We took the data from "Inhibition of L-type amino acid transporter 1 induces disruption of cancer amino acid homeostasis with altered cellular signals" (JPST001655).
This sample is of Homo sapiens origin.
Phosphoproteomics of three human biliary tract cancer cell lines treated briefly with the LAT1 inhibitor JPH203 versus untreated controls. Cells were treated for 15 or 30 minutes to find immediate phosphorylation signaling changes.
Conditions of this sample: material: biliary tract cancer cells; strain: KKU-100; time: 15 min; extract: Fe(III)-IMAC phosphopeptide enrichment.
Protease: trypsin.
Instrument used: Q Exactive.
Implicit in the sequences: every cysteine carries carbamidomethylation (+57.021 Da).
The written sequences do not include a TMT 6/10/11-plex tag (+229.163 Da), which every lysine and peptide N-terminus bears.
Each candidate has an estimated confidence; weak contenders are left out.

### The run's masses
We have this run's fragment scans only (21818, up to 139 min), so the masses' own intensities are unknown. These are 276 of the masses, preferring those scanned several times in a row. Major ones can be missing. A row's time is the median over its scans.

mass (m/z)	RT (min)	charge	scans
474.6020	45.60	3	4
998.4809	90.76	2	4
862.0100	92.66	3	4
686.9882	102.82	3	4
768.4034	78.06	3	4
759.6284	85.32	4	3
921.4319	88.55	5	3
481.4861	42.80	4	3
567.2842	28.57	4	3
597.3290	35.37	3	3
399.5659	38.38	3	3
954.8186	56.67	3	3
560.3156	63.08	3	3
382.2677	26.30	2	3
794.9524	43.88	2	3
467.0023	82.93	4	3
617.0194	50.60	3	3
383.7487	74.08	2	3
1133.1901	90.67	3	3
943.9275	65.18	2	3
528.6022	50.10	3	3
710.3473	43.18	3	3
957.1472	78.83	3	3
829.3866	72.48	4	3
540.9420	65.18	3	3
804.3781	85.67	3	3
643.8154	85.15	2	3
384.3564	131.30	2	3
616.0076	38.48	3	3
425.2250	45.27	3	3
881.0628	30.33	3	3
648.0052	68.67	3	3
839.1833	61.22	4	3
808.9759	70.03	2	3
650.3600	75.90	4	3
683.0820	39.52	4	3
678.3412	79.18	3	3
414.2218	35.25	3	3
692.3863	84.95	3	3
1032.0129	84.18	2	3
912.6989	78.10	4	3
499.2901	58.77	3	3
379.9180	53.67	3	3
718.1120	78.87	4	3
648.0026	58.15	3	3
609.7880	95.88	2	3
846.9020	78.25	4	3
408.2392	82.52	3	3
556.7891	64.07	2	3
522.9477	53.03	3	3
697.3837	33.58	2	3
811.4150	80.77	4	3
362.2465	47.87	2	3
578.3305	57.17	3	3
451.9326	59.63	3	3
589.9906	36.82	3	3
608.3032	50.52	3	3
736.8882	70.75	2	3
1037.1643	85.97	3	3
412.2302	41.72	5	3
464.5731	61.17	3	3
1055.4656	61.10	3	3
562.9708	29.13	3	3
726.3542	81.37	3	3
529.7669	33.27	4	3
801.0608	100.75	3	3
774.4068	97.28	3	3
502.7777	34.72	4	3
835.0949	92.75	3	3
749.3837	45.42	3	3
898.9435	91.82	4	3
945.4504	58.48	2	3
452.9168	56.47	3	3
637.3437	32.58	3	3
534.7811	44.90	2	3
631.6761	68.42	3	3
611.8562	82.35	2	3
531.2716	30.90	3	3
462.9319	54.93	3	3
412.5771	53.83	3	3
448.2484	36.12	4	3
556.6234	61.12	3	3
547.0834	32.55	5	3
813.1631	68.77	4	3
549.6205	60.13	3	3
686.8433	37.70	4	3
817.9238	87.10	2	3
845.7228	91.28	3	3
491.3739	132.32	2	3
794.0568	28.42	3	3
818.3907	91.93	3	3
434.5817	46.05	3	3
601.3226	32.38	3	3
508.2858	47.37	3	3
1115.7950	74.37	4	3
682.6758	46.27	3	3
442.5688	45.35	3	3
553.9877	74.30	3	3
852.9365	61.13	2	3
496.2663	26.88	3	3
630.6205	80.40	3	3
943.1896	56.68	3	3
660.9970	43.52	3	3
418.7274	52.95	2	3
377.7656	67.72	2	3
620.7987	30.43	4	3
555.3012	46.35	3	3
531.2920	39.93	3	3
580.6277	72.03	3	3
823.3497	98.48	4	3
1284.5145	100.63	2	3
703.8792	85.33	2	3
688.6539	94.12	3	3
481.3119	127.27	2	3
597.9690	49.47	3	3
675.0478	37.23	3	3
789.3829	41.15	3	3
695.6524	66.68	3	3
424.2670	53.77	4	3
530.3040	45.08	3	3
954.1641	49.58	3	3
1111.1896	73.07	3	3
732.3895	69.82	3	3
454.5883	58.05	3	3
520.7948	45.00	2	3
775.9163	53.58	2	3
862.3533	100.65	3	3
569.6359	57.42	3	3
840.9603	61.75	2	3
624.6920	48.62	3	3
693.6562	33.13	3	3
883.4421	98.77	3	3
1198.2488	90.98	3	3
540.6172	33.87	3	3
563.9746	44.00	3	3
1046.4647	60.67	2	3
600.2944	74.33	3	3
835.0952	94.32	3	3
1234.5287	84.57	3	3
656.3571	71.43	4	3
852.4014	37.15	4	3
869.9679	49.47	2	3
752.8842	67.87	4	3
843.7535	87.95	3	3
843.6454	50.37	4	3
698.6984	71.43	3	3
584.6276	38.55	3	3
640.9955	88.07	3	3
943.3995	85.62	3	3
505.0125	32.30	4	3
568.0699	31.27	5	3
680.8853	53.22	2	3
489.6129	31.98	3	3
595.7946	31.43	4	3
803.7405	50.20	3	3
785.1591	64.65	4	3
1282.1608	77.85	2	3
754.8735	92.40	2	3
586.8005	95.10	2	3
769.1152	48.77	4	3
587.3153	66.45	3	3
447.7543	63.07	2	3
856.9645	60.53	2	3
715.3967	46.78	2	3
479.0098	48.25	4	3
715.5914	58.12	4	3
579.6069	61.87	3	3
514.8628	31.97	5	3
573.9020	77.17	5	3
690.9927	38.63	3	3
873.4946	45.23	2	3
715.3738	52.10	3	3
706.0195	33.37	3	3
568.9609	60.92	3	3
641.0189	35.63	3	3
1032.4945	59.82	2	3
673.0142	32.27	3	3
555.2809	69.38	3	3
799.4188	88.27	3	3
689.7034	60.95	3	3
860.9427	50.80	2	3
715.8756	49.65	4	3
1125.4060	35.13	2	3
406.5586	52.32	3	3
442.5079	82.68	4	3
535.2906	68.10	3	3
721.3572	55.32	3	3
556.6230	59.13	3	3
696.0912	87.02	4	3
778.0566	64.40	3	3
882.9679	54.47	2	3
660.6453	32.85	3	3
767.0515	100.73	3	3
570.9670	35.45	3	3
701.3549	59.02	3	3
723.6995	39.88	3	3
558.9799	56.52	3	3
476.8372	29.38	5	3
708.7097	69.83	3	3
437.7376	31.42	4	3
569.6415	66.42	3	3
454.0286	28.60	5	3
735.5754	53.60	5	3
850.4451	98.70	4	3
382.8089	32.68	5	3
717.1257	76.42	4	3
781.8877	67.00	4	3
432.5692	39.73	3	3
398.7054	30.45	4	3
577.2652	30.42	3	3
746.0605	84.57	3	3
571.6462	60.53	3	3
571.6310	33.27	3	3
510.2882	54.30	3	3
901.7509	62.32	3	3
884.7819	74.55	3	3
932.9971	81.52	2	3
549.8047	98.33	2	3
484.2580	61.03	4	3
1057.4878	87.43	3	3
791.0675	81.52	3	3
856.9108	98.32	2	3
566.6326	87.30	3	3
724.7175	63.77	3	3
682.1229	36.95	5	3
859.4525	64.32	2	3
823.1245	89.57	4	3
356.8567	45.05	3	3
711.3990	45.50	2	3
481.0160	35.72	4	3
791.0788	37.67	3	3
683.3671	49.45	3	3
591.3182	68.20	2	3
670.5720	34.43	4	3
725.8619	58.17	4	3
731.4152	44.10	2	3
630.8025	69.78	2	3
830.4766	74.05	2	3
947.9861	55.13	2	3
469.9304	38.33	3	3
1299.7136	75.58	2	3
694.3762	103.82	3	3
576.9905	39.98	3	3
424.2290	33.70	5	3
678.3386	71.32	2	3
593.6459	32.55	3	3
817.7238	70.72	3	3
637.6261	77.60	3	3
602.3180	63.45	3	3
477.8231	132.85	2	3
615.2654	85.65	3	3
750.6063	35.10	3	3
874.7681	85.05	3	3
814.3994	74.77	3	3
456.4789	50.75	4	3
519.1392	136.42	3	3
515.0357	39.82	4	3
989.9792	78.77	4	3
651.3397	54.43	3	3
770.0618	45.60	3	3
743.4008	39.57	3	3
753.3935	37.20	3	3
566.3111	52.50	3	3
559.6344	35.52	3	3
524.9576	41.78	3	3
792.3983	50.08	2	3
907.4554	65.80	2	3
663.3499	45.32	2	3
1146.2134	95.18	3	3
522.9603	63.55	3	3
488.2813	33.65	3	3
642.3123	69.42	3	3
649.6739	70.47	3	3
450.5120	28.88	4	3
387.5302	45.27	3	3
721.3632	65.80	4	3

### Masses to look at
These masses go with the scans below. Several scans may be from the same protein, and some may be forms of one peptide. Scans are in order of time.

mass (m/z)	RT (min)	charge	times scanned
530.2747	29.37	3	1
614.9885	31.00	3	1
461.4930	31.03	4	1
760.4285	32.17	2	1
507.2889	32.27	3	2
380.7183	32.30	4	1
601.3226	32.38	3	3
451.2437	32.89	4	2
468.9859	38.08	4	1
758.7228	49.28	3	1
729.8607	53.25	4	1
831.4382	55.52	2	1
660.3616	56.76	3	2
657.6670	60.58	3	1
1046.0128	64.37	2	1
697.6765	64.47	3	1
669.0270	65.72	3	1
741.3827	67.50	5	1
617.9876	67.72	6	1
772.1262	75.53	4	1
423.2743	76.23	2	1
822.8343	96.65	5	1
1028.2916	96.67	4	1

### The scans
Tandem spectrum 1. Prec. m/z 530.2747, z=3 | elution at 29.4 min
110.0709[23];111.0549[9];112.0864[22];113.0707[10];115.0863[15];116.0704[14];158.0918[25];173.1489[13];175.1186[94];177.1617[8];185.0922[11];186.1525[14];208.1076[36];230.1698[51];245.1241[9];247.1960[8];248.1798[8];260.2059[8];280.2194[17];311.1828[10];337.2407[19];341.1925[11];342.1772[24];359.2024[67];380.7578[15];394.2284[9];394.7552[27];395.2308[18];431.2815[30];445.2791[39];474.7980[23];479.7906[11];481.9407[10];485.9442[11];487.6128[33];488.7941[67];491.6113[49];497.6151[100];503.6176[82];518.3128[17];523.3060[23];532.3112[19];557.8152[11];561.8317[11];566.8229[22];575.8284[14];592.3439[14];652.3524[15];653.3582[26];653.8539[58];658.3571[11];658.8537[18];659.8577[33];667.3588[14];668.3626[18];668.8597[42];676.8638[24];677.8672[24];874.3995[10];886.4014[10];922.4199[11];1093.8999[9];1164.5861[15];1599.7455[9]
Explained peaks: 175.1186 (y1), 359.2024 (y3), 394.7552 (b4++), 445.2791 (b5++), 488.7941 (b6++), 532.3112 (b7++), 158.0918 (y1-NH3), 245.1241 (y2-NH3), 341.1925 (y3-H2O), 342.1772 (y3-NH3), 479.7906 (b6-H2O++), 523.3060 (b7-H2O++), 566.8229 (b8-H3PO4++), 497.6151 (parent-H3PO4+++), 112.0864 (immonium R-NH3), 230.1698 (cleaved tag)
ID: KGGSTSSS(+79.97)PSR
ID confidence: low, 50%
Other contenders: KGGSTS(+79.97)SSPSR (very low, 25%); KGGSTSS(+79.97)SPSR (very low, 15%)

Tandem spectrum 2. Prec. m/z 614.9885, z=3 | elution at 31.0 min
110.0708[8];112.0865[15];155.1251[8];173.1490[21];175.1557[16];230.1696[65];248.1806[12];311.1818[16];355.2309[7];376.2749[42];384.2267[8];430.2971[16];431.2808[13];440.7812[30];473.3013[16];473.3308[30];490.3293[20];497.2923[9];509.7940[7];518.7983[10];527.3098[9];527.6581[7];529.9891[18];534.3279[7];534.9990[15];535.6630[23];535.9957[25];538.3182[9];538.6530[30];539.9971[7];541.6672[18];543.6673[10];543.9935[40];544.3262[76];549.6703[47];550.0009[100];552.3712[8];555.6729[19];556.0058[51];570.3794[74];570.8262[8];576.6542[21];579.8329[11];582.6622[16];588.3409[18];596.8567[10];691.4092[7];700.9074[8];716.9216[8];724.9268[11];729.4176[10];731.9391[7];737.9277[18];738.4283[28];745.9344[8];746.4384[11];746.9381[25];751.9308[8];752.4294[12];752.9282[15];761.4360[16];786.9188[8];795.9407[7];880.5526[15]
Explained peaks: 376.2749 (y1), 473.3308 (y2), 570.3794 (y3), 880.5526 (y6), 440.7812 (y6++), 473.3013 (b2), 552.3712 (y3-H2O), 355.2309 (y4-NH3++), 112.0865 (immonium R-NH3), 230.1696 (cleaved tag)
ID: SRS(+79.97)RS(+79.97)PGRPPK
ID confidence: low, 50%
Other contenders: S(+79.97)RSRS(+79.97)PGRPPK (low, 45%); S(+79.97)RS(+79.97)RSPGRPPK (very low, 5%)

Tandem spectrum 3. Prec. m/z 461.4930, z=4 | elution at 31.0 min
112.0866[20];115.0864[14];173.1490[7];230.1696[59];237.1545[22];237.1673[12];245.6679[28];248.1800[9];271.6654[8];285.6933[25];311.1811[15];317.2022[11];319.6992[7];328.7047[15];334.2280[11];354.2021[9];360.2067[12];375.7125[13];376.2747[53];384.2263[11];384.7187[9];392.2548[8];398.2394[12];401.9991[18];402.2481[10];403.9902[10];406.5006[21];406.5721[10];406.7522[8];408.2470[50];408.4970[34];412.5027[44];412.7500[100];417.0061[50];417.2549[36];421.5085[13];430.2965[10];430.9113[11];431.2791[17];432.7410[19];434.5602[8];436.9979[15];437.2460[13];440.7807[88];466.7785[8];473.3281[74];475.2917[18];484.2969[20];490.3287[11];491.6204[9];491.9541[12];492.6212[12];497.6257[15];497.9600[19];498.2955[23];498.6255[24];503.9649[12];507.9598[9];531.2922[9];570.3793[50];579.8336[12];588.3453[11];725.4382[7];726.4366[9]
Explained peaks: 376.2747 (y1), 473.3281 (y2), 237.1673 (y2++), 570.3793 (y3), 285.6933 (y3++), 392.2548 (y5++), 440.7807 (y6++), 317.2022 (b1), 237.1545 (b2++), 475.2917 (y7-H3PO4++), 271.6654 (b3-H3PO4++), 436.9979 (parent-H3PO4++++), 311.1811 (PGR internal), 112.0866 (immonium R-NH3), 230.1696 (cleaved tag), 437.2460 (parent-H3PO4++++ 13C)
ID: SRS(+79.97)RS(+79.97)PGRPPK
ID confidence: fairly high, 95%

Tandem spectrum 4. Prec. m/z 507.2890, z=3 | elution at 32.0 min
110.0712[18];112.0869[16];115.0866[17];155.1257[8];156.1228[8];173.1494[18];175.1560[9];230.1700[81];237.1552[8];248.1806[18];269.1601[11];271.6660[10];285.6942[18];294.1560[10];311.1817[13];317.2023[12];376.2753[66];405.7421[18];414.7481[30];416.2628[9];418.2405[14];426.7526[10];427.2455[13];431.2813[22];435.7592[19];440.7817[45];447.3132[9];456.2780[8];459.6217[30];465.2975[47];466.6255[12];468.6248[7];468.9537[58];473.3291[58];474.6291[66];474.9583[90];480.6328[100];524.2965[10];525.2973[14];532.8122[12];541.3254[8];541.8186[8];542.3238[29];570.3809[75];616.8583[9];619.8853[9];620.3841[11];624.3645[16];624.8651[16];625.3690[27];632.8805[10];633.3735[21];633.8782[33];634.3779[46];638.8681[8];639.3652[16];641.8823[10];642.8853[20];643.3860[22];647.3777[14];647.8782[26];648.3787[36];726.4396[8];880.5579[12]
Against scan 3, this peptide measures about 323.10 Da lighter. The peaks in common include that scan's b1, b2++, y1, y2, y3, y3++ and y6++.
Explained peaks: 376.2753 (y1), 473.3291 (y2), 570.3809 (y3), 285.6942 (y3++), 880.5579 (y6), 440.7817 (y6++), 317.2023 (b1), 237.1552 (b2++), 456.2780 (b2-NH3), 542.3238 (b3-H3PO4), 271.6660 (b3-H3PO4++), 426.7526 (b6-H3PO4++), 474.6291 (parent-H3PO4+++), 311.1817 (PGR internal), 112.0869 (immonium R-NH3), 230.1700 (cleaved tag)
ID: SRS(+79.97)PGRPPK
ID confidence: high, 99%

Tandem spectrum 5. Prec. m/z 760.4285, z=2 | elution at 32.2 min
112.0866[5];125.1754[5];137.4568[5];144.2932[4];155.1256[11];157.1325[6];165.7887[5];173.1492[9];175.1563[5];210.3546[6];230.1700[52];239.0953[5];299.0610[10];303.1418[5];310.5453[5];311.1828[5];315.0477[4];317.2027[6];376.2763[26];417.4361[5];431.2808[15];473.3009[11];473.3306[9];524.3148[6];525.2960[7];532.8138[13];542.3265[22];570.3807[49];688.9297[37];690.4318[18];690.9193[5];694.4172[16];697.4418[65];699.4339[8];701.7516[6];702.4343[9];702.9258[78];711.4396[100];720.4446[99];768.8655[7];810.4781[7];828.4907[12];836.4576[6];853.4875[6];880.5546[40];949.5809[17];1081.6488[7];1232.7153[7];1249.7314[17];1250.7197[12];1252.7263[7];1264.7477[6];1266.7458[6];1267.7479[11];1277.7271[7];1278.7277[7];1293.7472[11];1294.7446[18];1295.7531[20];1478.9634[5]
The same neutral mass as scan 4, at another charge and at about the same time. Recurring here: scan 4's b1, y1, y2, y3 and y6.
Explained peaks: 376.2763 (y1), 473.3306 (y2), 570.3807 (y3), 880.5546 (y6), 317.2027 (b1), 473.3009 (b2), 949.5809 (y7-H3PO4), 542.3265 (b3-H3PO4), 711.4396 (parent-H3PO4++), 311.1828 (PGR internal), 112.0866 (immonium R-NH3), 230.1700 (cleaved tag)
ID: SRS(+79.97)PGRPPK
ID confidence: high, 99%

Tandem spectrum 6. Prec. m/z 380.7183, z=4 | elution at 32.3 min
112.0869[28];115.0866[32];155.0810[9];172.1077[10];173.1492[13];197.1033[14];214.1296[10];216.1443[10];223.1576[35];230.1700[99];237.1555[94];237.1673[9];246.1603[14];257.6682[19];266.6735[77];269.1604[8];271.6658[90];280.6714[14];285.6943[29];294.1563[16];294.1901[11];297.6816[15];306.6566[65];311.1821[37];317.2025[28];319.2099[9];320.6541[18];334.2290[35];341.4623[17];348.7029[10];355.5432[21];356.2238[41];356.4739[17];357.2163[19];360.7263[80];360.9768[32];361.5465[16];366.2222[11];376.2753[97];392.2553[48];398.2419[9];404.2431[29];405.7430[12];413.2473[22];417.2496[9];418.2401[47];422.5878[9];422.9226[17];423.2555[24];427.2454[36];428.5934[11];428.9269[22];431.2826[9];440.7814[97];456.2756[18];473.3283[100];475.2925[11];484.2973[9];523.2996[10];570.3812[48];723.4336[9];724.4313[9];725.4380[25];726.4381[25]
Same neutral mass as scan 4, at another charge and at about the same time. Recurring here: that scan's b1, b2++, y1, y2, y3, y3++ and y6++.
Explained peaks: 376.2753 (y1), 473.3283 (y2), 237.1673 (y2++), 570.3812 (y3), 285.6943 (y3++), 392.2553 (y5++), 440.7814 (y6++), 294.1901 (y6+++), 317.2025 (b1), 237.1555 (b2++), 320.6541 (b3++), 475.2925 (y7-H3PO4++), 456.2756 (b2-NH3), 271.6658 (b3-H3PO4++), 348.7029 (b5-H3PO4++), 356.2238 (parent-H3PO4++++), 155.0810 (PG internal), 214.1296 (GR internal), 311.1821 (PGR internal), 112.0869 (immonium R-NH3), 230.1700 (cleaved tag), 356.4739 (parent-H3PO4++++ 13C)
ID: SRS(+79.97)PGRPPK
ID confidence: high, 99%

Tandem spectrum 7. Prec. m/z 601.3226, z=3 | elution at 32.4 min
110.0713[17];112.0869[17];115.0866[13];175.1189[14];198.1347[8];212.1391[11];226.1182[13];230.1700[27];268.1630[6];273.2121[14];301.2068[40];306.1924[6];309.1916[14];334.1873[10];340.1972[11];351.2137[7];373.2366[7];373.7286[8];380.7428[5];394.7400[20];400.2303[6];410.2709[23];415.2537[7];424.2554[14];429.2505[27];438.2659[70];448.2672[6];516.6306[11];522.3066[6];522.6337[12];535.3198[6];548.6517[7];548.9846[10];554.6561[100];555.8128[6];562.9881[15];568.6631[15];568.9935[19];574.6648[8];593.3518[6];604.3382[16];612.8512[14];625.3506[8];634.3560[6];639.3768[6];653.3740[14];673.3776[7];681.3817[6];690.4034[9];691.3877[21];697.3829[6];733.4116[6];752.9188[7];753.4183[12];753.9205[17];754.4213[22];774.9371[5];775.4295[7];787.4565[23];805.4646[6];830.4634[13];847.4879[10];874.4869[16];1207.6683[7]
Explained peaks: 175.1189 (y1), 400.2303 (y3), 847.4879 (y7), 301.2068 (b1), 438.2659 (b2), 535.3198 (b3), 268.1630 (b3++), 394.7400 (b5++), 733.4116 (y6-NH3), 830.4634 (y7-NH3), 429.2505 (b6-H3PO4++), 273.2121 (a1), 410.2709 (a2), 568.6631 (parent-H3PO4+++), 351.2137 (PPR internal), 448.2672 (PPPR internal), 673.3776 (PPPRPQ internal), 110.0713 (immonium H), 112.0869 (immonium R-NH3), 230.1700 (cleaved tag), 568.9935 (parent-H3PO4+++ 13C)
ID: AHPPRS(+79.97)PPPRPQR
ID confidence: high, 99%

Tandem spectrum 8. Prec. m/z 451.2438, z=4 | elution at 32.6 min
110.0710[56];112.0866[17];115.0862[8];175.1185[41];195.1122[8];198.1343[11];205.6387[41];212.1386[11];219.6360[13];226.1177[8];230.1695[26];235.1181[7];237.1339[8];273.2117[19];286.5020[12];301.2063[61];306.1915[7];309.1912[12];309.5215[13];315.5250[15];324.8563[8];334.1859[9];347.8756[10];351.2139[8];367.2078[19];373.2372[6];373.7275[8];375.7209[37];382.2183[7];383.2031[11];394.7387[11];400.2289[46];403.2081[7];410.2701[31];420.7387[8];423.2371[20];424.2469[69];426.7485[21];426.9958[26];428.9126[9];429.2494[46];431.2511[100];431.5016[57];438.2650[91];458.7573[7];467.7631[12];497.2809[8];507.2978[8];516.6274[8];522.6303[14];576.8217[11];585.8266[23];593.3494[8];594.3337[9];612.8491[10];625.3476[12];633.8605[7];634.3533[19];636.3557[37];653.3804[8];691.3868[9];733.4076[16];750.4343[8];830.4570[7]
The same neutral mass as scan 7, at another charge and at about the same time. The peaks in common include that scan's b1, b2, b5++, y1 and y3.
Explained peaks: 175.1185 (y1), 400.2289 (y3), 653.3804 (y5), 750.4343 (y6), 375.7209 (y6++), 424.2469 (y7++), 301.2063 (b1), 438.2650 (b2), 219.6360 (b2++), 394.7387 (b5++), 382.2183 (y3-H2O), 383.2031 (y3-NH3), 636.3557 (y5-NH3), 733.4076 (y6-NH3), 367.2078 (y6-NH3++), 830.4570 (y7-NH3), 458.7573 (y8-H3PO4++), 633.8605 (y11-H3PO4++), 429.2494 (b6-H3PO4++), 273.2117 (a1), 410.2701 (a2), 426.7485 (parent-H3PO4++++), 195.1122 (PP internal), 226.1177 (PQ internal), 235.1181 (HP internal), 351.2139 (PPR internal), 110.0710 (immonium H), 112.0866 (immonium R-NH3), 230.1695 (cleaved tag), 426.9958 (parent-H3PO4++++ 13C)
ID: AHPPRS(+79.97)PPPRPQR
ID confidence: high, 99%

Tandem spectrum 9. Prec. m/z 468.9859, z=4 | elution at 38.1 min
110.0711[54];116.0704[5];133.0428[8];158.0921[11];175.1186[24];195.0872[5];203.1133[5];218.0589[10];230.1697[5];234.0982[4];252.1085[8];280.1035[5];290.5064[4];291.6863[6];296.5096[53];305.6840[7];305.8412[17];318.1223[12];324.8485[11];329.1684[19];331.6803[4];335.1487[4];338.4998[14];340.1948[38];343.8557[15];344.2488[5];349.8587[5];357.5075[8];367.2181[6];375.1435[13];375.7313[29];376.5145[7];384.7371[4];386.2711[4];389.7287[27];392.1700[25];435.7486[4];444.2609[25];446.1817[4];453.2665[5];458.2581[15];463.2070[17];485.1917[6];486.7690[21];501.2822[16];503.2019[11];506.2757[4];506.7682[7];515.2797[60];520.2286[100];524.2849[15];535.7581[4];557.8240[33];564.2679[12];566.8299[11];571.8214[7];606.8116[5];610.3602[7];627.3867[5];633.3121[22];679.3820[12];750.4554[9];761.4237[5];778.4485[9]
Explained peaks: 175.1186 (y1), 335.1487 (y2), 392.1700 (y3), 463.2070 (y4), 520.2286 (y5), 633.3121 (y6), 386.2711 (b1), 610.3602 (b3), 305.6840 (b3++), 338.4998 (b6+++), 535.7581 (b7++), 357.5075 (b7+++), 564.2679 (b8++), 376.5145 (b8+++), 158.0921 (y1-NH3), 318.1223 (y2-NH3), 375.1435 (y3-NH3), 446.1817 (y4-NH3), 503.2019 (y5-NH3), 679.3820 (b4-H3PO4), 340.1948 (b4-H3PO4++), 778.4485 (b5-H3PO4), 389.7287 (b5-H3PO4++), 458.2581 (b6-H3PO4++), 486.7690 (b7-H3PO4++), 515.2797 (b8-H3PO4++), 571.8214 (b9-H3PO4++), 195.0872 (HG internal), 218.0589 (GC internal), 252.1085 (HGG internal), 110.0711 (immonium H), 133.0428 (immonium C(cam)), 230.1697 (cleaved tag)
ID: RSHS(+79.97)VHGGLLGAGCR
ID confidence: high, 99%

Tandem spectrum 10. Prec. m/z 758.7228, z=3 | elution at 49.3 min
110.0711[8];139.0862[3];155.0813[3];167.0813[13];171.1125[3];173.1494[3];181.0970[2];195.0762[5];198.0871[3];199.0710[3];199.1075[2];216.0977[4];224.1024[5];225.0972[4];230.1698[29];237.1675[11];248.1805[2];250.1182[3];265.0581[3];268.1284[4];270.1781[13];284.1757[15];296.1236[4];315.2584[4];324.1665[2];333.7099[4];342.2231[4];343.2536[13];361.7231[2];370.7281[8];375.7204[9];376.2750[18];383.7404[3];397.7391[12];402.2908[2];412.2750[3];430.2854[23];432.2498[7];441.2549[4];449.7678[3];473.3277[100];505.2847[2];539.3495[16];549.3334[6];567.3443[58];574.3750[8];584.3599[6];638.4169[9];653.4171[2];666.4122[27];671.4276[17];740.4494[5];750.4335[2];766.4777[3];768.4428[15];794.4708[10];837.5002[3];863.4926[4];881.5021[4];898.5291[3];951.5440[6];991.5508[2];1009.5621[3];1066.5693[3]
Explained peaks: 376.2750 (y1), 473.3277 (y2), 237.1675 (y2++), 574.3750 (y3), 671.4276 (y4), 343.2536 (b1), 430.2854 (b2), 567.3443 (b3), 284.1757 (b3++), 666.4122 (b4), 333.7099 (b4++), 794.4708 (b5), 397.7391 (b5++), 881.5021 (b6), 441.2549 (b6++), 1009.5621 (b7), 505.2847 (b7++), 653.4171 (y4-H2O), 740.4494 (y5-H3PO4), 370.7281 (y5-H3PO4++), 837.5002 (y6-H3PO4), 951.5440 (y8-H3PO4), 412.2750 (b2-H2O), 549.3334 (b3-H2O), 863.4926 (b6-H2O), 432.2498 (b6-H2O++), 991.5508 (b7-H2O), 315.2584 (a1), 402.2908 (a2), 539.3495 (a3), 638.4169 (a4), 766.4777 (a5), 155.0813 (GP internal), 171.1125 (PT-CO internal), 181.0970 (PT-H2O internal), 198.0871 (QS-H2O internal), 199.1075 (PT internal), 216.0977 (QS internal), 225.0972 (SH internal), 265.0581 (PS(+79.97) internal), 324.1665 (SHV internal), 110.0711 (immonium H), 230.1698 (cleaved tag)
ID: LSHVQSQTNGGPS(+79.97)PTPK via the M+1 peak
ID confidence: high, 98%

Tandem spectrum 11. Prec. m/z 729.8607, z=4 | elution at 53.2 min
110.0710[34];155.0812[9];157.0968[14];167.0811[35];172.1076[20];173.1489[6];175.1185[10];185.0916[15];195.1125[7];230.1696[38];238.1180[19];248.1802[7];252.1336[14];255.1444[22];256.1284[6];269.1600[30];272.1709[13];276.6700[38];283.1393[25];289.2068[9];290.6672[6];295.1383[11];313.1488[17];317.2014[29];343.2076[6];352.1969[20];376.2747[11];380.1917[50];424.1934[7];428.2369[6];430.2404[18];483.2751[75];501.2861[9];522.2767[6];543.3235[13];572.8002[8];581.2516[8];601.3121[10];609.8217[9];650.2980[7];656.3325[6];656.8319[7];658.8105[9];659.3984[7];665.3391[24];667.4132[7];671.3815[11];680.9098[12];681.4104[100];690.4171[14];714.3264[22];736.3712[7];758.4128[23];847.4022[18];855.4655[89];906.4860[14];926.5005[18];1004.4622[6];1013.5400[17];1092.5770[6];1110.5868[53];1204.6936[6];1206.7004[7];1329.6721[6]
Explained peaks: 175.1185 (y1), 272.1709 (y2), 343.2076 (y3), 172.1076 (y3++), 430.2404 (y4), 543.3235 (y5), 671.3815 (y6), 758.4128 (y7), 855.4655 (y8), 428.2369 (y8++), 926.5005 (y9), 1013.5400 (y10), 1110.5868 (y11), 317.2014 (b1), 581.2516 (b3), 1004.4622 (b7), 650.2980 (b10++), 714.3264 (b11++), 255.1444 (y2-NH3), 1092.5770 (y11-H2O), 483.2751 (b3-H3PO4), 906.4860 (b7-H3PO4), 522.2767 (b8-H3PO4++), 572.8002 (b9-H3PO4++), 601.3121 (b10-H3PO4++), 1329.6721 (b11-H3PO4), 665.3391 (b11-H3PO4++), 289.2068 (a1), 155.0812 (PG internal), 157.0968 (PS-CO internal), 167.0811 (PS-H2O internal), 185.0916 (PS internal), 195.1125 (PP internal), 238.1180 (PSA-H2O internal), 252.1336 (PPG internal), 256.1284 (PSA internal), 283.1393 (GQP internal), 295.1383 (QPS-H2O internal), 313.1488 (QPS internal), 380.1917 (GQPP internal), 424.1934 (QHTG internal), 110.0710 (immonium H), 230.1696 (cleaved tag)
ID: SPS(+79.97)PPTQHTGQPPGQPSAPSQLSAPR
ID confidence: fairly high, 95%

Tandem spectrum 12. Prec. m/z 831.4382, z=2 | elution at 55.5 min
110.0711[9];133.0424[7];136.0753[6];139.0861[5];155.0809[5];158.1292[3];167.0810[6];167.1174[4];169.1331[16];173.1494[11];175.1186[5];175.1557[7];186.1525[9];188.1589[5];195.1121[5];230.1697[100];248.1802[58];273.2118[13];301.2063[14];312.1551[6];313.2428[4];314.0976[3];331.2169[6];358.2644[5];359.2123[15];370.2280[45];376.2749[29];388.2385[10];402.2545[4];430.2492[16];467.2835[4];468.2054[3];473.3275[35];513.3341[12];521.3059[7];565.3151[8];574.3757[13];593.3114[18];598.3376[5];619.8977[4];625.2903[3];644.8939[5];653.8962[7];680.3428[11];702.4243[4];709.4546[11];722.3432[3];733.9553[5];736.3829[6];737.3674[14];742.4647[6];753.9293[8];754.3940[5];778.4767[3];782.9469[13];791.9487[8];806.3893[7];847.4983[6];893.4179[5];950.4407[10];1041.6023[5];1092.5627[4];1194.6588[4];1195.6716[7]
Explained peaks: 376.2749 (y1), 473.3275 (y2), 1194.6588 (y9), 301.2063 (b1), 468.2054 (b2), 358.2644 (y1-H2O), 370.2280 (b2-H3PO4), 467.2835 (b3-H3PO4), 736.3829 (b6-H3PO4), 273.2118 (a1), 625.2903 (PGDLQN internal), 230.1697 (cleaved tag)
ID: AS(+79.97)PPGDLQNPK
ID confidence: high, 99%

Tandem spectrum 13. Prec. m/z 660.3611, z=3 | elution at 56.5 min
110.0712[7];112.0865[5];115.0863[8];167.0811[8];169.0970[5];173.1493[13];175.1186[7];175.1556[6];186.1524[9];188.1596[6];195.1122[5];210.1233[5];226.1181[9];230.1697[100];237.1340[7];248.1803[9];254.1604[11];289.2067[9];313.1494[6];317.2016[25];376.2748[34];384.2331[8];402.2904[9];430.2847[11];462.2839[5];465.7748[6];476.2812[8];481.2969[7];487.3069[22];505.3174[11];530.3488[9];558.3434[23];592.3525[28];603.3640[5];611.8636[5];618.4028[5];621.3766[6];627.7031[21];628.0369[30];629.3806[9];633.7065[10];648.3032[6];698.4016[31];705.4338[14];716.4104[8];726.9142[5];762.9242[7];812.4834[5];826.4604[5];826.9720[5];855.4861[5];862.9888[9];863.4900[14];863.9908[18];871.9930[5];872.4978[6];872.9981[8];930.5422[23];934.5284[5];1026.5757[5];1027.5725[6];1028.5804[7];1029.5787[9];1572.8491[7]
Explained peaks: 376.2748 (y1), 505.3174 (y2), 618.4028 (y3), 705.4338 (y4), 930.5422 (y6), 465.7748 (y6++), 592.3525 (y8++), 317.2016 (b1), 430.2847 (b2), 487.3069 (b3), 558.3434 (b4), 629.3806 (b5), 698.4016 (b6-H3PO4), 476.2812 (b8-H3PO4++), 289.2067 (a1), 402.2904 (a2), 530.3488 (a4), 627.7031 (parent-H3PO4+++), 313.1494 (PQS internal), 112.0865 (immonium R-NH3), 230.1697 (cleaved tag), 628.0369 (parent-H3PO4+++ 13C)
ID: SIGAAS(+79.97)PRPQSLEK
ID confidence: high, 99%

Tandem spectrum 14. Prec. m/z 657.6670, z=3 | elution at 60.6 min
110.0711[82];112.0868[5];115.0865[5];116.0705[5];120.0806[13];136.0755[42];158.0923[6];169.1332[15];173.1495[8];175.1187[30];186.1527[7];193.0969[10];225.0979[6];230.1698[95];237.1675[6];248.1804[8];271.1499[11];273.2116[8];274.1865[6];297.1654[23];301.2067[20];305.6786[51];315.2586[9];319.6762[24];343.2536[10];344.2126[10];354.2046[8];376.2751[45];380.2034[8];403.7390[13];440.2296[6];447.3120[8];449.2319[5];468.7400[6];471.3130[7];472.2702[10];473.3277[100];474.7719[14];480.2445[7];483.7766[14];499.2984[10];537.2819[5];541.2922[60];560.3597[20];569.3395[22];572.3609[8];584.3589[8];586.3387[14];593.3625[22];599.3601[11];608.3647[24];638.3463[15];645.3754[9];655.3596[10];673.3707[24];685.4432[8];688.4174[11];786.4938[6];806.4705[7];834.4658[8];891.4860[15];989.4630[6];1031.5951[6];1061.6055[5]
Explained peaks: 376.2751 (y1), 473.3277 (y2), 237.1675 (y2++), 688.4174 (y4), 344.2126 (b1), 472.2702 (b2), 989.4630 (b7), 584.3589 (y3-NH3), 541.2922 (b3-H3PO4), 638.3463 (b4-H3PO4), 834.4658 (b6-H3PO4), 891.4860 (b7-H3PO4), 136.0755 (immonium Y), 230.1698 (cleaved tag)
ID: NQS(+79.97)PPVGYMSQPK
ID confidence: high, 98%

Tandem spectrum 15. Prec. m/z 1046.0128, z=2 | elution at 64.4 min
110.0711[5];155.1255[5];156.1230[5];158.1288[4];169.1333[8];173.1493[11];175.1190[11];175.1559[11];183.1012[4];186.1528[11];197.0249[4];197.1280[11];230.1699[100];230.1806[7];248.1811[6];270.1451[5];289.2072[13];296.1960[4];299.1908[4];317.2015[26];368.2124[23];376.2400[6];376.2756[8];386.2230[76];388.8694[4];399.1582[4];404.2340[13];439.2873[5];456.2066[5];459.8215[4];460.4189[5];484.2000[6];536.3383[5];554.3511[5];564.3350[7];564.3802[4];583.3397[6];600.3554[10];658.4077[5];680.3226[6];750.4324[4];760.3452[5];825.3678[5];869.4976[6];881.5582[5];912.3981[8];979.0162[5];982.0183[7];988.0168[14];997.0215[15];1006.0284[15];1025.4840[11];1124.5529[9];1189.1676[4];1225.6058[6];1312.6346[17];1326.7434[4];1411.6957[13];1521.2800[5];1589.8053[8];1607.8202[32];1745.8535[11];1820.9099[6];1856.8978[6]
Explained peaks: 175.1190 (y1), 825.3678 (y9), 912.3981 (y10), 1025.4840 (y11), 1124.5529 (y12), 1225.6058 (y13), 1312.6346 (y14), 1411.6957 (y15), 1607.8202 (y17), 317.2015 (b1), 484.2000 (b2), 680.3226 (b4), 1589.8053 (y17-H2O), 386.2230 (b2-H3PO4), 869.4976 (b7-H3PO4), 289.2072 (a1), 456.2066 (a2), 997.0215 (parent-H3PO4++), 169.1333 (PV-CO internal), 197.1280 (PV internal), 296.1960 (PVV internal), 583.3397 (PVVSTV internal), 230.1699 (cleaved tag)
ID: SS(+79.97)PVVSTVLSGSSGSSSTR
ID confidence: high, 98%

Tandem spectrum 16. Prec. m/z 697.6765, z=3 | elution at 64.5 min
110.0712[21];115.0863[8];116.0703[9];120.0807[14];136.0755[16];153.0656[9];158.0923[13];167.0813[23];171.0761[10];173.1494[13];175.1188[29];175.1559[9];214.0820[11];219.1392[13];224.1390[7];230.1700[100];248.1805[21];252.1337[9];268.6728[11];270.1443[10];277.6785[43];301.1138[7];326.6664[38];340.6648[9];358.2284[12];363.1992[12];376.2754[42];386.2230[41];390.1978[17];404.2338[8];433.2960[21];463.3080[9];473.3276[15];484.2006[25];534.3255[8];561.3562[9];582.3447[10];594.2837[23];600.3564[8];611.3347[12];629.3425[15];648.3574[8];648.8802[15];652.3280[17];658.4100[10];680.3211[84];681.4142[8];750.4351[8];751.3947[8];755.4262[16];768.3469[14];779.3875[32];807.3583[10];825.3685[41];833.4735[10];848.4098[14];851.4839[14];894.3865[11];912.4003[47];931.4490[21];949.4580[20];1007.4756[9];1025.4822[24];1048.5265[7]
The same neutral mass as scan 15, in a different charge state and at about the same time. Shared peaks include scan 15's b2, b4, y1, y9, y10 and y11.
Explained peaks: 175.1188 (y1), 363.1992 (y3), 594.2837 (y6), 768.3469 (y8), 825.3685 (y9), 912.4003 (y10), 1025.4822 (y11), 484.2006 (b2), 680.3211 (b4), 779.3875 (b5), 158.0923 (y1-NH3), 807.3583 (y9-H2O), 894.3865 (y10-H2O), 1007.4756 (y11-H2O), 386.2230 (b2-H3PO4), 582.3447 (b4-H3PO4), 681.4142 (b5-H3PO4), 848.4098 (b6-H2O), 949.4580 (b7-H2O), 1048.5265 (b8-H2O), 652.3280 (a4), 751.3947 (a5), 230.1700 (cleaved tag)
ID: SS(+79.97)PVVSTVLSGSSGSSSTR
ID confidence: fairly high, 85%
Other contenders: S(+79.97)SPVVSTVLSGSSGSSSTR (very low, 15%)

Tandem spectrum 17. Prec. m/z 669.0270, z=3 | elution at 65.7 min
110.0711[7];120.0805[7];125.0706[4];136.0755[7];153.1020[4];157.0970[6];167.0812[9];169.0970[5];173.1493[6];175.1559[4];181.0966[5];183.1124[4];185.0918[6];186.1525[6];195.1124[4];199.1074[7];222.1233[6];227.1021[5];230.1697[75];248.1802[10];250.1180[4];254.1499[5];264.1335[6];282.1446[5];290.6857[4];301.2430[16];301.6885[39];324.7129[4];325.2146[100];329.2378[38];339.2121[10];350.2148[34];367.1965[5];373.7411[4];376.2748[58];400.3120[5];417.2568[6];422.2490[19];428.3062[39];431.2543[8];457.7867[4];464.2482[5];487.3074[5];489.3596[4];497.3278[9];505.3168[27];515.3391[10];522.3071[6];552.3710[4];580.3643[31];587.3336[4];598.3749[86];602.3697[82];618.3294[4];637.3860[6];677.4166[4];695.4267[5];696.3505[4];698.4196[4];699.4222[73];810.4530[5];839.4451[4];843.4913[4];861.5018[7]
Explained peaks: 376.2748 (y1), 505.3168 (y2), 602.3697 (y3), 301.6885 (y3++), 699.4222 (y4), 350.2148 (y4++), 329.2378 (b1), 428.3062 (b2), 515.3391 (b3), 696.3505 (b4), 487.3074 (y2-H2O), 810.4530 (y5-H2O), 497.3278 (b3-H2O), 598.3749 (b4-H3PO4), 695.4267 (b5-H3PO4), 301.2430 (a1), 400.3120 (a2), 157.0970 (PS-CO internal), 167.0812 (PS-H2O internal), 185.0918 (PS internal), 195.1124 (PP internal), 199.1074 (EP-CO internal), 227.1021 (EP internal), 264.1335 (PPS-H2O internal), 282.1446 (PPS internal), 230.1697 (cleaved tag)
ID: VVST(+79.97)PPSVTEPPEK
ID confidence: fairly high, 95%

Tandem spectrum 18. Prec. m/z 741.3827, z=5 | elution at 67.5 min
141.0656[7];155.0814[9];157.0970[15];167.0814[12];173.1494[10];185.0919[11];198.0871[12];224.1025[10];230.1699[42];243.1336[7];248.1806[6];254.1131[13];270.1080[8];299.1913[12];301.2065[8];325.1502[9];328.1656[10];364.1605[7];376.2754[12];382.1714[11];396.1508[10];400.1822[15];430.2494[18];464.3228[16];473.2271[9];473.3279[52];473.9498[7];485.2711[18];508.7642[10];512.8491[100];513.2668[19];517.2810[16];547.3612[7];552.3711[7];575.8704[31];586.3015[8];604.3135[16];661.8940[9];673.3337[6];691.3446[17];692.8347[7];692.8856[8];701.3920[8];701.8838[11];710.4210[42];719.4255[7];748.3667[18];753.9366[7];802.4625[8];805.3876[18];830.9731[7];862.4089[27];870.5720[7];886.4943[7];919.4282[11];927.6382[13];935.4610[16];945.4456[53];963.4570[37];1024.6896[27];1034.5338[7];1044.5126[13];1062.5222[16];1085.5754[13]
Explained peaks: 376.2754 (y1), 473.3279 (y2), 927.6382 (y4), 464.3228 (y4++), 1024.6896 (y5), 512.8491 (y5++), 301.2065 (b1), 430.2494 (b2), 517.2810 (b3), 604.3135 (b4), 691.3446 (b5), 748.3667 (b6), 805.3876 (b7), 862.4089 (b8), 963.4570 (b9), 1062.5222 (b10), 547.3612 (y6-H3PO4++), 575.8704 (y7-H3PO4++), 661.8940 (y9-H3PO4++), 701.8838 (y9-H2O++), 710.4210 (y10-H3PO4++), 753.9366 (y11-H3PO4++), 802.4625 (y12-H3PO4++), 830.9731 (y13-H3PO4++), 586.3015 (b4-H2O), 673.3337 (b5-H2O), 945.4456 (b9-H2O), 1044.5126 (b10-H2O), 935.4610 (a9), 1034.5338 (a10), 155.0814 (GP internal), 157.0970 (PS-CO internal), 167.0814 (PS-H2O internal), 185.0919 (PS internal), 243.1336 (LE internal), 270.1080 (PGD internal), 400.1822 (PSSAG internal), 513.2668 (PSSAGI internal), 552.3711 (PPK internal), 230.1699 (cleaved tag)
ID: AESSSGGGTVPSSAGILEQGPSPGDGS(+79.97)PPKPK
ID confidence: high, 99%

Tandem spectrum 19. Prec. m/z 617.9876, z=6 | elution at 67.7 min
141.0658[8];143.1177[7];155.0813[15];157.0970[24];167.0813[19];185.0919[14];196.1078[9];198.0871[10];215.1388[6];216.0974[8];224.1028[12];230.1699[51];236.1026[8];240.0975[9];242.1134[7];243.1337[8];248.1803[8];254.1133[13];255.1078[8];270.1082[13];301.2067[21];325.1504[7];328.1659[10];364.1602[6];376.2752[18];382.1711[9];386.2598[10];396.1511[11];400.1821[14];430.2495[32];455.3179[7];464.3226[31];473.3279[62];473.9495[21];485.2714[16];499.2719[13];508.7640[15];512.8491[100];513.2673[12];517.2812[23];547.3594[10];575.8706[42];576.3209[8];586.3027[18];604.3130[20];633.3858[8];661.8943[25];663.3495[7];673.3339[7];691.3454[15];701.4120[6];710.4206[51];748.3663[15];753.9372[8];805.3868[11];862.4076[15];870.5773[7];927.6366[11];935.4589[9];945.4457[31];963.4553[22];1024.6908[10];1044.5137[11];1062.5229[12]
Same neutral mass as scan 18, in a different charge state and at about the same time. The peaks in common include that scan's b9, b10, y1, y2, y4, y4++, y5 and y5++.
Explained peaks: 376.2752 (y1), 473.3279 (y2), 927.6366 (y4), 464.3226 (y4++), 1024.6908 (y5), 512.8491 (y5++), 301.2067 (b1), 430.2495 (b2), 517.2812 (b3), 604.3130 (b4), 691.3454 (b5), 748.3663 (b6), 805.3868 (b7), 862.4076 (b8), 963.4553 (b9), 1062.5229 (b10), 455.3179 (y2-H2O), 547.3594 (y6-H3PO4++), 575.8706 (y7-H3PO4++), 633.3858 (y8-H3PO4++), 661.8943 (y9-H3PO4++), 710.4206 (y10-H3PO4++), 753.9372 (y11-H3PO4++), 499.2719 (b3-H2O), 586.3027 (b4-H2O), 673.3339 (b5-H2O), 945.4457 (b9-H2O), 1044.5137 (b10-H2O), 576.3209 (a4), 663.3495 (a5), 935.4589 (a9), 155.0813 (GP internal), 157.0970 (PS-CO internal), 167.0813 (PS-H2O internal), 185.0919 (PS internal), 198.0871 (GGT-H2O internal), 215.1388 (LE-CO internal), 216.0974 (GGT internal), 224.1028 (GPS-H2O internal), 242.1134 (GPS internal), 243.1337 (LE internal), 270.1082 (PGD internal), 400.1821 (PSSAG internal), 513.2673 (PSSAGI internal), 230.1699 (cleaved tag)
ID: AESSSGGGTVPSSAGILEQGPSPGDGS(+79.97)PPKPK
ID confidence: high, 99%

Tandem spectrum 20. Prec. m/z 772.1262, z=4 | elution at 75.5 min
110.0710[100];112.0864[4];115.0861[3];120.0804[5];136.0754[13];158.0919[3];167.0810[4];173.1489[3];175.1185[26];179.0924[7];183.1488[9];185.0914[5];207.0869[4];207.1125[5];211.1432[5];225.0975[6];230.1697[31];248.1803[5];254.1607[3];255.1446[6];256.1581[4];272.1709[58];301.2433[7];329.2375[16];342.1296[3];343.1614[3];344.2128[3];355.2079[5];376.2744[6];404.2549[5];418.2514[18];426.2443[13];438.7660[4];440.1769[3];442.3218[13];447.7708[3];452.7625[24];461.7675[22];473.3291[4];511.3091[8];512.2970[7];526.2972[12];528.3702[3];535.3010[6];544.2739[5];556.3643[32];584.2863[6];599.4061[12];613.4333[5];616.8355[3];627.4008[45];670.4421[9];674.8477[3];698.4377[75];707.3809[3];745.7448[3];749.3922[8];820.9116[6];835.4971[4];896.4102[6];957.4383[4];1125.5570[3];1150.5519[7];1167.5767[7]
Explained peaks: 175.1185 (y1), 272.1709 (y2), 329.2375 (b1), 442.3218 (b2), 556.3643 (b3), 627.4008 (b4), 698.4377 (b5), 835.4971 (b6), 418.2514 (b6++), 461.7675 (b7++), 535.3010 (b8++), 616.8355 (b9++), 158.0919 (y1-NH3), 254.1607 (y2-H2O), 255.1446 (y2-NH3), 355.2079 (y3-H3PO4), 511.3091 (y4-H3PO4), 256.1581 (y4-H3PO4++), 957.4383 (y8-H3PO4), 1167.5767 (y10-H3PO4), 584.2863 (y10-H3PO4++), 820.9116 (y15-H3PO4++), 452.7625 (b7-H2O++), 526.2972 (b8-H2O++), 301.2433 (a1), 528.3702 (a3), 599.4061 (a4), 670.4421 (a5), 183.1488 (LP-CO internal), 207.0869 (HS-H2O internal), 211.1432 (LP internal), 225.0975 (HS internal), 110.0710 (immonium H), 112.0864 (immonium R-NH3), 120.0804 (immonium F), 136.0754 (immonium Y), 230.1697 (cleaved tag)
ID: VINAAHSFYNGTTTLPISDEDRT(+79.97)PR via the M+1 peak
ID confidence: high, 98%

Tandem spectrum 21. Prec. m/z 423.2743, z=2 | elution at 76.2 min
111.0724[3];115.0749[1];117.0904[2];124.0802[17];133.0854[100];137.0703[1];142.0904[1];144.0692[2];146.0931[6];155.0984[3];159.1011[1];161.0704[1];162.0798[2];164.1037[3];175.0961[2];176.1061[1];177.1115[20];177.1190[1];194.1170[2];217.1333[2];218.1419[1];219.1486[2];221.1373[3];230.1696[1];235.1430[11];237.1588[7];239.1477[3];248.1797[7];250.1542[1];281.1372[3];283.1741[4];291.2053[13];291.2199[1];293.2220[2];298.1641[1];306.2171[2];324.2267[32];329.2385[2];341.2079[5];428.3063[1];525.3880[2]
Explained peaks: -
ID: unidentified

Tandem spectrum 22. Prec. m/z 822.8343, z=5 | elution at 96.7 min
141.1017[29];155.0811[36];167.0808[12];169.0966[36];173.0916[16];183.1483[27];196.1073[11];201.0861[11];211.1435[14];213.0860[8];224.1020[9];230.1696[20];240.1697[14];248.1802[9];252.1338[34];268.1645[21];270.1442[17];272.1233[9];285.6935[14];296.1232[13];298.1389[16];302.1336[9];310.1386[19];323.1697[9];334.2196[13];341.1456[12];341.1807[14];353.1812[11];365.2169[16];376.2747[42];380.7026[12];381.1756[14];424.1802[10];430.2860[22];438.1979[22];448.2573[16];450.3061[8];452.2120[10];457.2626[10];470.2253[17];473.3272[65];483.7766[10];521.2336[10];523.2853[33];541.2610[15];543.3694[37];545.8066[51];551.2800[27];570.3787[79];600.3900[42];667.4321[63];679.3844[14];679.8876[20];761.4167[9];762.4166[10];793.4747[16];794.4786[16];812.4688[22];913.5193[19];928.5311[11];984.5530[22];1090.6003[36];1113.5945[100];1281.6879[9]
Explained peaks: 376.2747 (y1), 473.3272 (y2), 570.3787 (y3), 285.6935 (y3++), 667.4321 (y4), 334.2196 (y4++), 430.2860 (b2), 543.3694 (b3), 600.3900 (b4), 812.4688 (b6), 913.5193 (b7), 984.5530 (b8), 1113.5945 (b9), 1281.6879 (b11), 793.4747 (y6-H3PO4), 1090.6003 (y9-H3PO4), 545.8066 (y9-H3PO4++), 679.3844 (y12-H3PO4++), 141.1017 (PA-CO internal), 155.0811 (GP internal), 169.0966 (PA internal), 173.0916 (TA internal), 183.1483 (LP-CO internal), 201.0861 (AE internal), 211.1435 (LP internal), 213.0860 (PD internal), 252.1338 (PAT-H2O internal), 268.1645 (LGP internal), 270.1442 (PAT internal), 272.1233 (AEA internal), 298.1389 (AEP internal), 302.1336 (TAE internal), 310.1386 (PPD internal), 341.1456 (PDAG internal), 341.1807 (PATA internal), 365.2169 (VAPP internal), 381.1756 (APPD internal), 438.1979 (PPDAG internal), 470.2253 (PATAE internal), 541.2610 (PATAEA internal), 551.2800 (PPDAGL internal), 230.1696 (cleaved tag), 679.8876 (y12-H3PO4++ 13C), 794.4786 (y6-H3PO4 13C)
ID: TVLGPDTAEPATAEAAVAPPDAGLPLPGLPAEGS(+79.97)PPPK
ID confidence: fairly high, 90%

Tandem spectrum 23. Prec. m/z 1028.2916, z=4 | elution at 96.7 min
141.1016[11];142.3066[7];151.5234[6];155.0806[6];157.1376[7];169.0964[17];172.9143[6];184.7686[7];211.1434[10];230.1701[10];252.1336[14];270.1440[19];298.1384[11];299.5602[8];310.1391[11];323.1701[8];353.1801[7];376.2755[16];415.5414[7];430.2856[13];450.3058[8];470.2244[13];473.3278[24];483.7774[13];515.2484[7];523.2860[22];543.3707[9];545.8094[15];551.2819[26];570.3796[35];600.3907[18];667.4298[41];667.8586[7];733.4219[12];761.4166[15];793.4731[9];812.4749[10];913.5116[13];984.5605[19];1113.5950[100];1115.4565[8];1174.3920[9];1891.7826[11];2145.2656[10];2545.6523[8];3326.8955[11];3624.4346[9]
Same neutral mass as scan 22, at another charge and at about the same time. The peaks in common include that scan's b6, b7, b8, b9, y1, y2, y3 and y4.
Explained peaks: 376.2755 (y1), 473.3278 (y2), 570.3796 (y3), 667.4298 (y4), 430.2856 (b2), 543.3707 (b3), 600.3907 (b4), 812.4749 (b6), 913.5116 (b7), 984.5605 (b8), 1113.5950 (b9), 793.4731 (y6-H3PO4), 545.8094 (y9-H3PO4++), 141.1016 (PA-CO internal), 155.0806 (GP internal), 169.0964 (PA internal), 211.1434 (LP internal), 252.1336 (PAT-H2O internal), 270.1440 (PAT internal), 298.1384 (AEP internal), 310.1391 (PPD internal), 470.2244 (PATAE internal), 551.2819 (PPDAGL internal), 230.1701 (cleaved tag)
ID: TVLGPDTAEPATAEAAVAPPDAGLPLPGLPAEGS(+79.97)PPPK
ID confidence: fairly high, 90%

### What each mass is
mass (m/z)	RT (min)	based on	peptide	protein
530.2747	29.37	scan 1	KGGSTSSS(+79.97)PSR (site uncertain)	LBR
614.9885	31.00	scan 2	SRS(+79.97)RS(+79.97)PGRPPK (site uncertain)	LBR
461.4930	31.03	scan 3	SRS(+79.97)RS(+79.97)PGRPPK	LBR
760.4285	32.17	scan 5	SRS(+79.97)PGRPPK	LBR
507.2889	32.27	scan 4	SRS(+79.97)PGRPPK	LBR
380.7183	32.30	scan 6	SRS(+79.97)PGRPPK	LBR
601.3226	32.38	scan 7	AHPPRS(+79.97)PPPRPQR	LRFN4
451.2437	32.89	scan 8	AHPPRS(+79.97)PPPRPQR	LRFN4
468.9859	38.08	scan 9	RSHS(+79.97)VHGGLLGAGCR	LRFN4
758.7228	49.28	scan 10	LSHVQSQTNGGPS(+79.97)PTPK via the M+1 peak	LRFN4
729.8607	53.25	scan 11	SPS(+79.97)PPTQHTGQPPGQPSAPSQLSAPR	ARHGAP17
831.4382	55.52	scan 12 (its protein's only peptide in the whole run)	AS(+79.97)PPGDLQNPK	DFFA (rests on one peptide)
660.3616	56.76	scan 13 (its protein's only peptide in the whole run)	SIGAAS(+79.97)PRPQSLEK	NSD1 (rests on one peptide)
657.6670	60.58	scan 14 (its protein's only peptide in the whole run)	NQS(+79.97)PPVGYMSQPK	CCSER2 (rests on one peptide)
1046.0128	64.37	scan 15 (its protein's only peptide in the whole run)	SS(+79.97)PVVSTVLSGSSGSSSTR	SEC24B (rests on one peptide)
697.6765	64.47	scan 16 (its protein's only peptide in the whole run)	SS(+79.97)PVVSTVLSGSSGSSSTR (site uncertain)	SEC24B (rests on one peptide)
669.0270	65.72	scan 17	VVST(+79.97)PPSVTEPPEK	AKAP1
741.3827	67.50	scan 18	AESSSGGGTVPSSAGILEQGPSPGDGS(+79.97)PPKPK	ARHGAP17
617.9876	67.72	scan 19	AESSSGGGTVPSSAGILEQGPSPGDGS(+79.97)PPKPK	ARHGAP17
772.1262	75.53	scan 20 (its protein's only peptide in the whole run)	VINAAHSFYNGTTTLPISDEDRT(+79.97)PR via the M+1 peak	GMPS (rests on one peptide)
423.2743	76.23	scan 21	not assigned	-
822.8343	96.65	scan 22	TVLGPDTAEPATAEAAVAPPDAGLPLPGLPAEGS(+79.97)PPPK	AKAP1
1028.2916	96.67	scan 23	TVLGPDTAEPATAEAAVAPPDAGLPLPGLPAEGS(+79.97)PPPK	AKAP1

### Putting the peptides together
- Scans 1, 2, 3, 4, 5 and 6: 3 peptides of Delta(14)-sterol reductase LBR (LBR, Q14739). These scans cover residues 64-74 and 82-92 of its 615 residues.
- Scans 7, 8, 9 and 10: 3 peptides of Leucine-rich repeat and fibronectin type-III domain-containing protein 4 (LRFN4, Q6PJG9). These scans cover residues 553-582 and 607-621 of its 635 residues.
- Scans 11, 18 and 19: 2 peptides of Rho GTPase-activating protein 17 (ARHGAP17, Q68EM7). These scans cover residues 549-580 and 674-699 of its 881 residues.
- Scans 17, 22 and 23: 2 peptides of A-kinase anchor protein 1, mitochondrial (AKAP1, Q92667). These scans cover residues 67-80 and 396-433 of its 903 residues.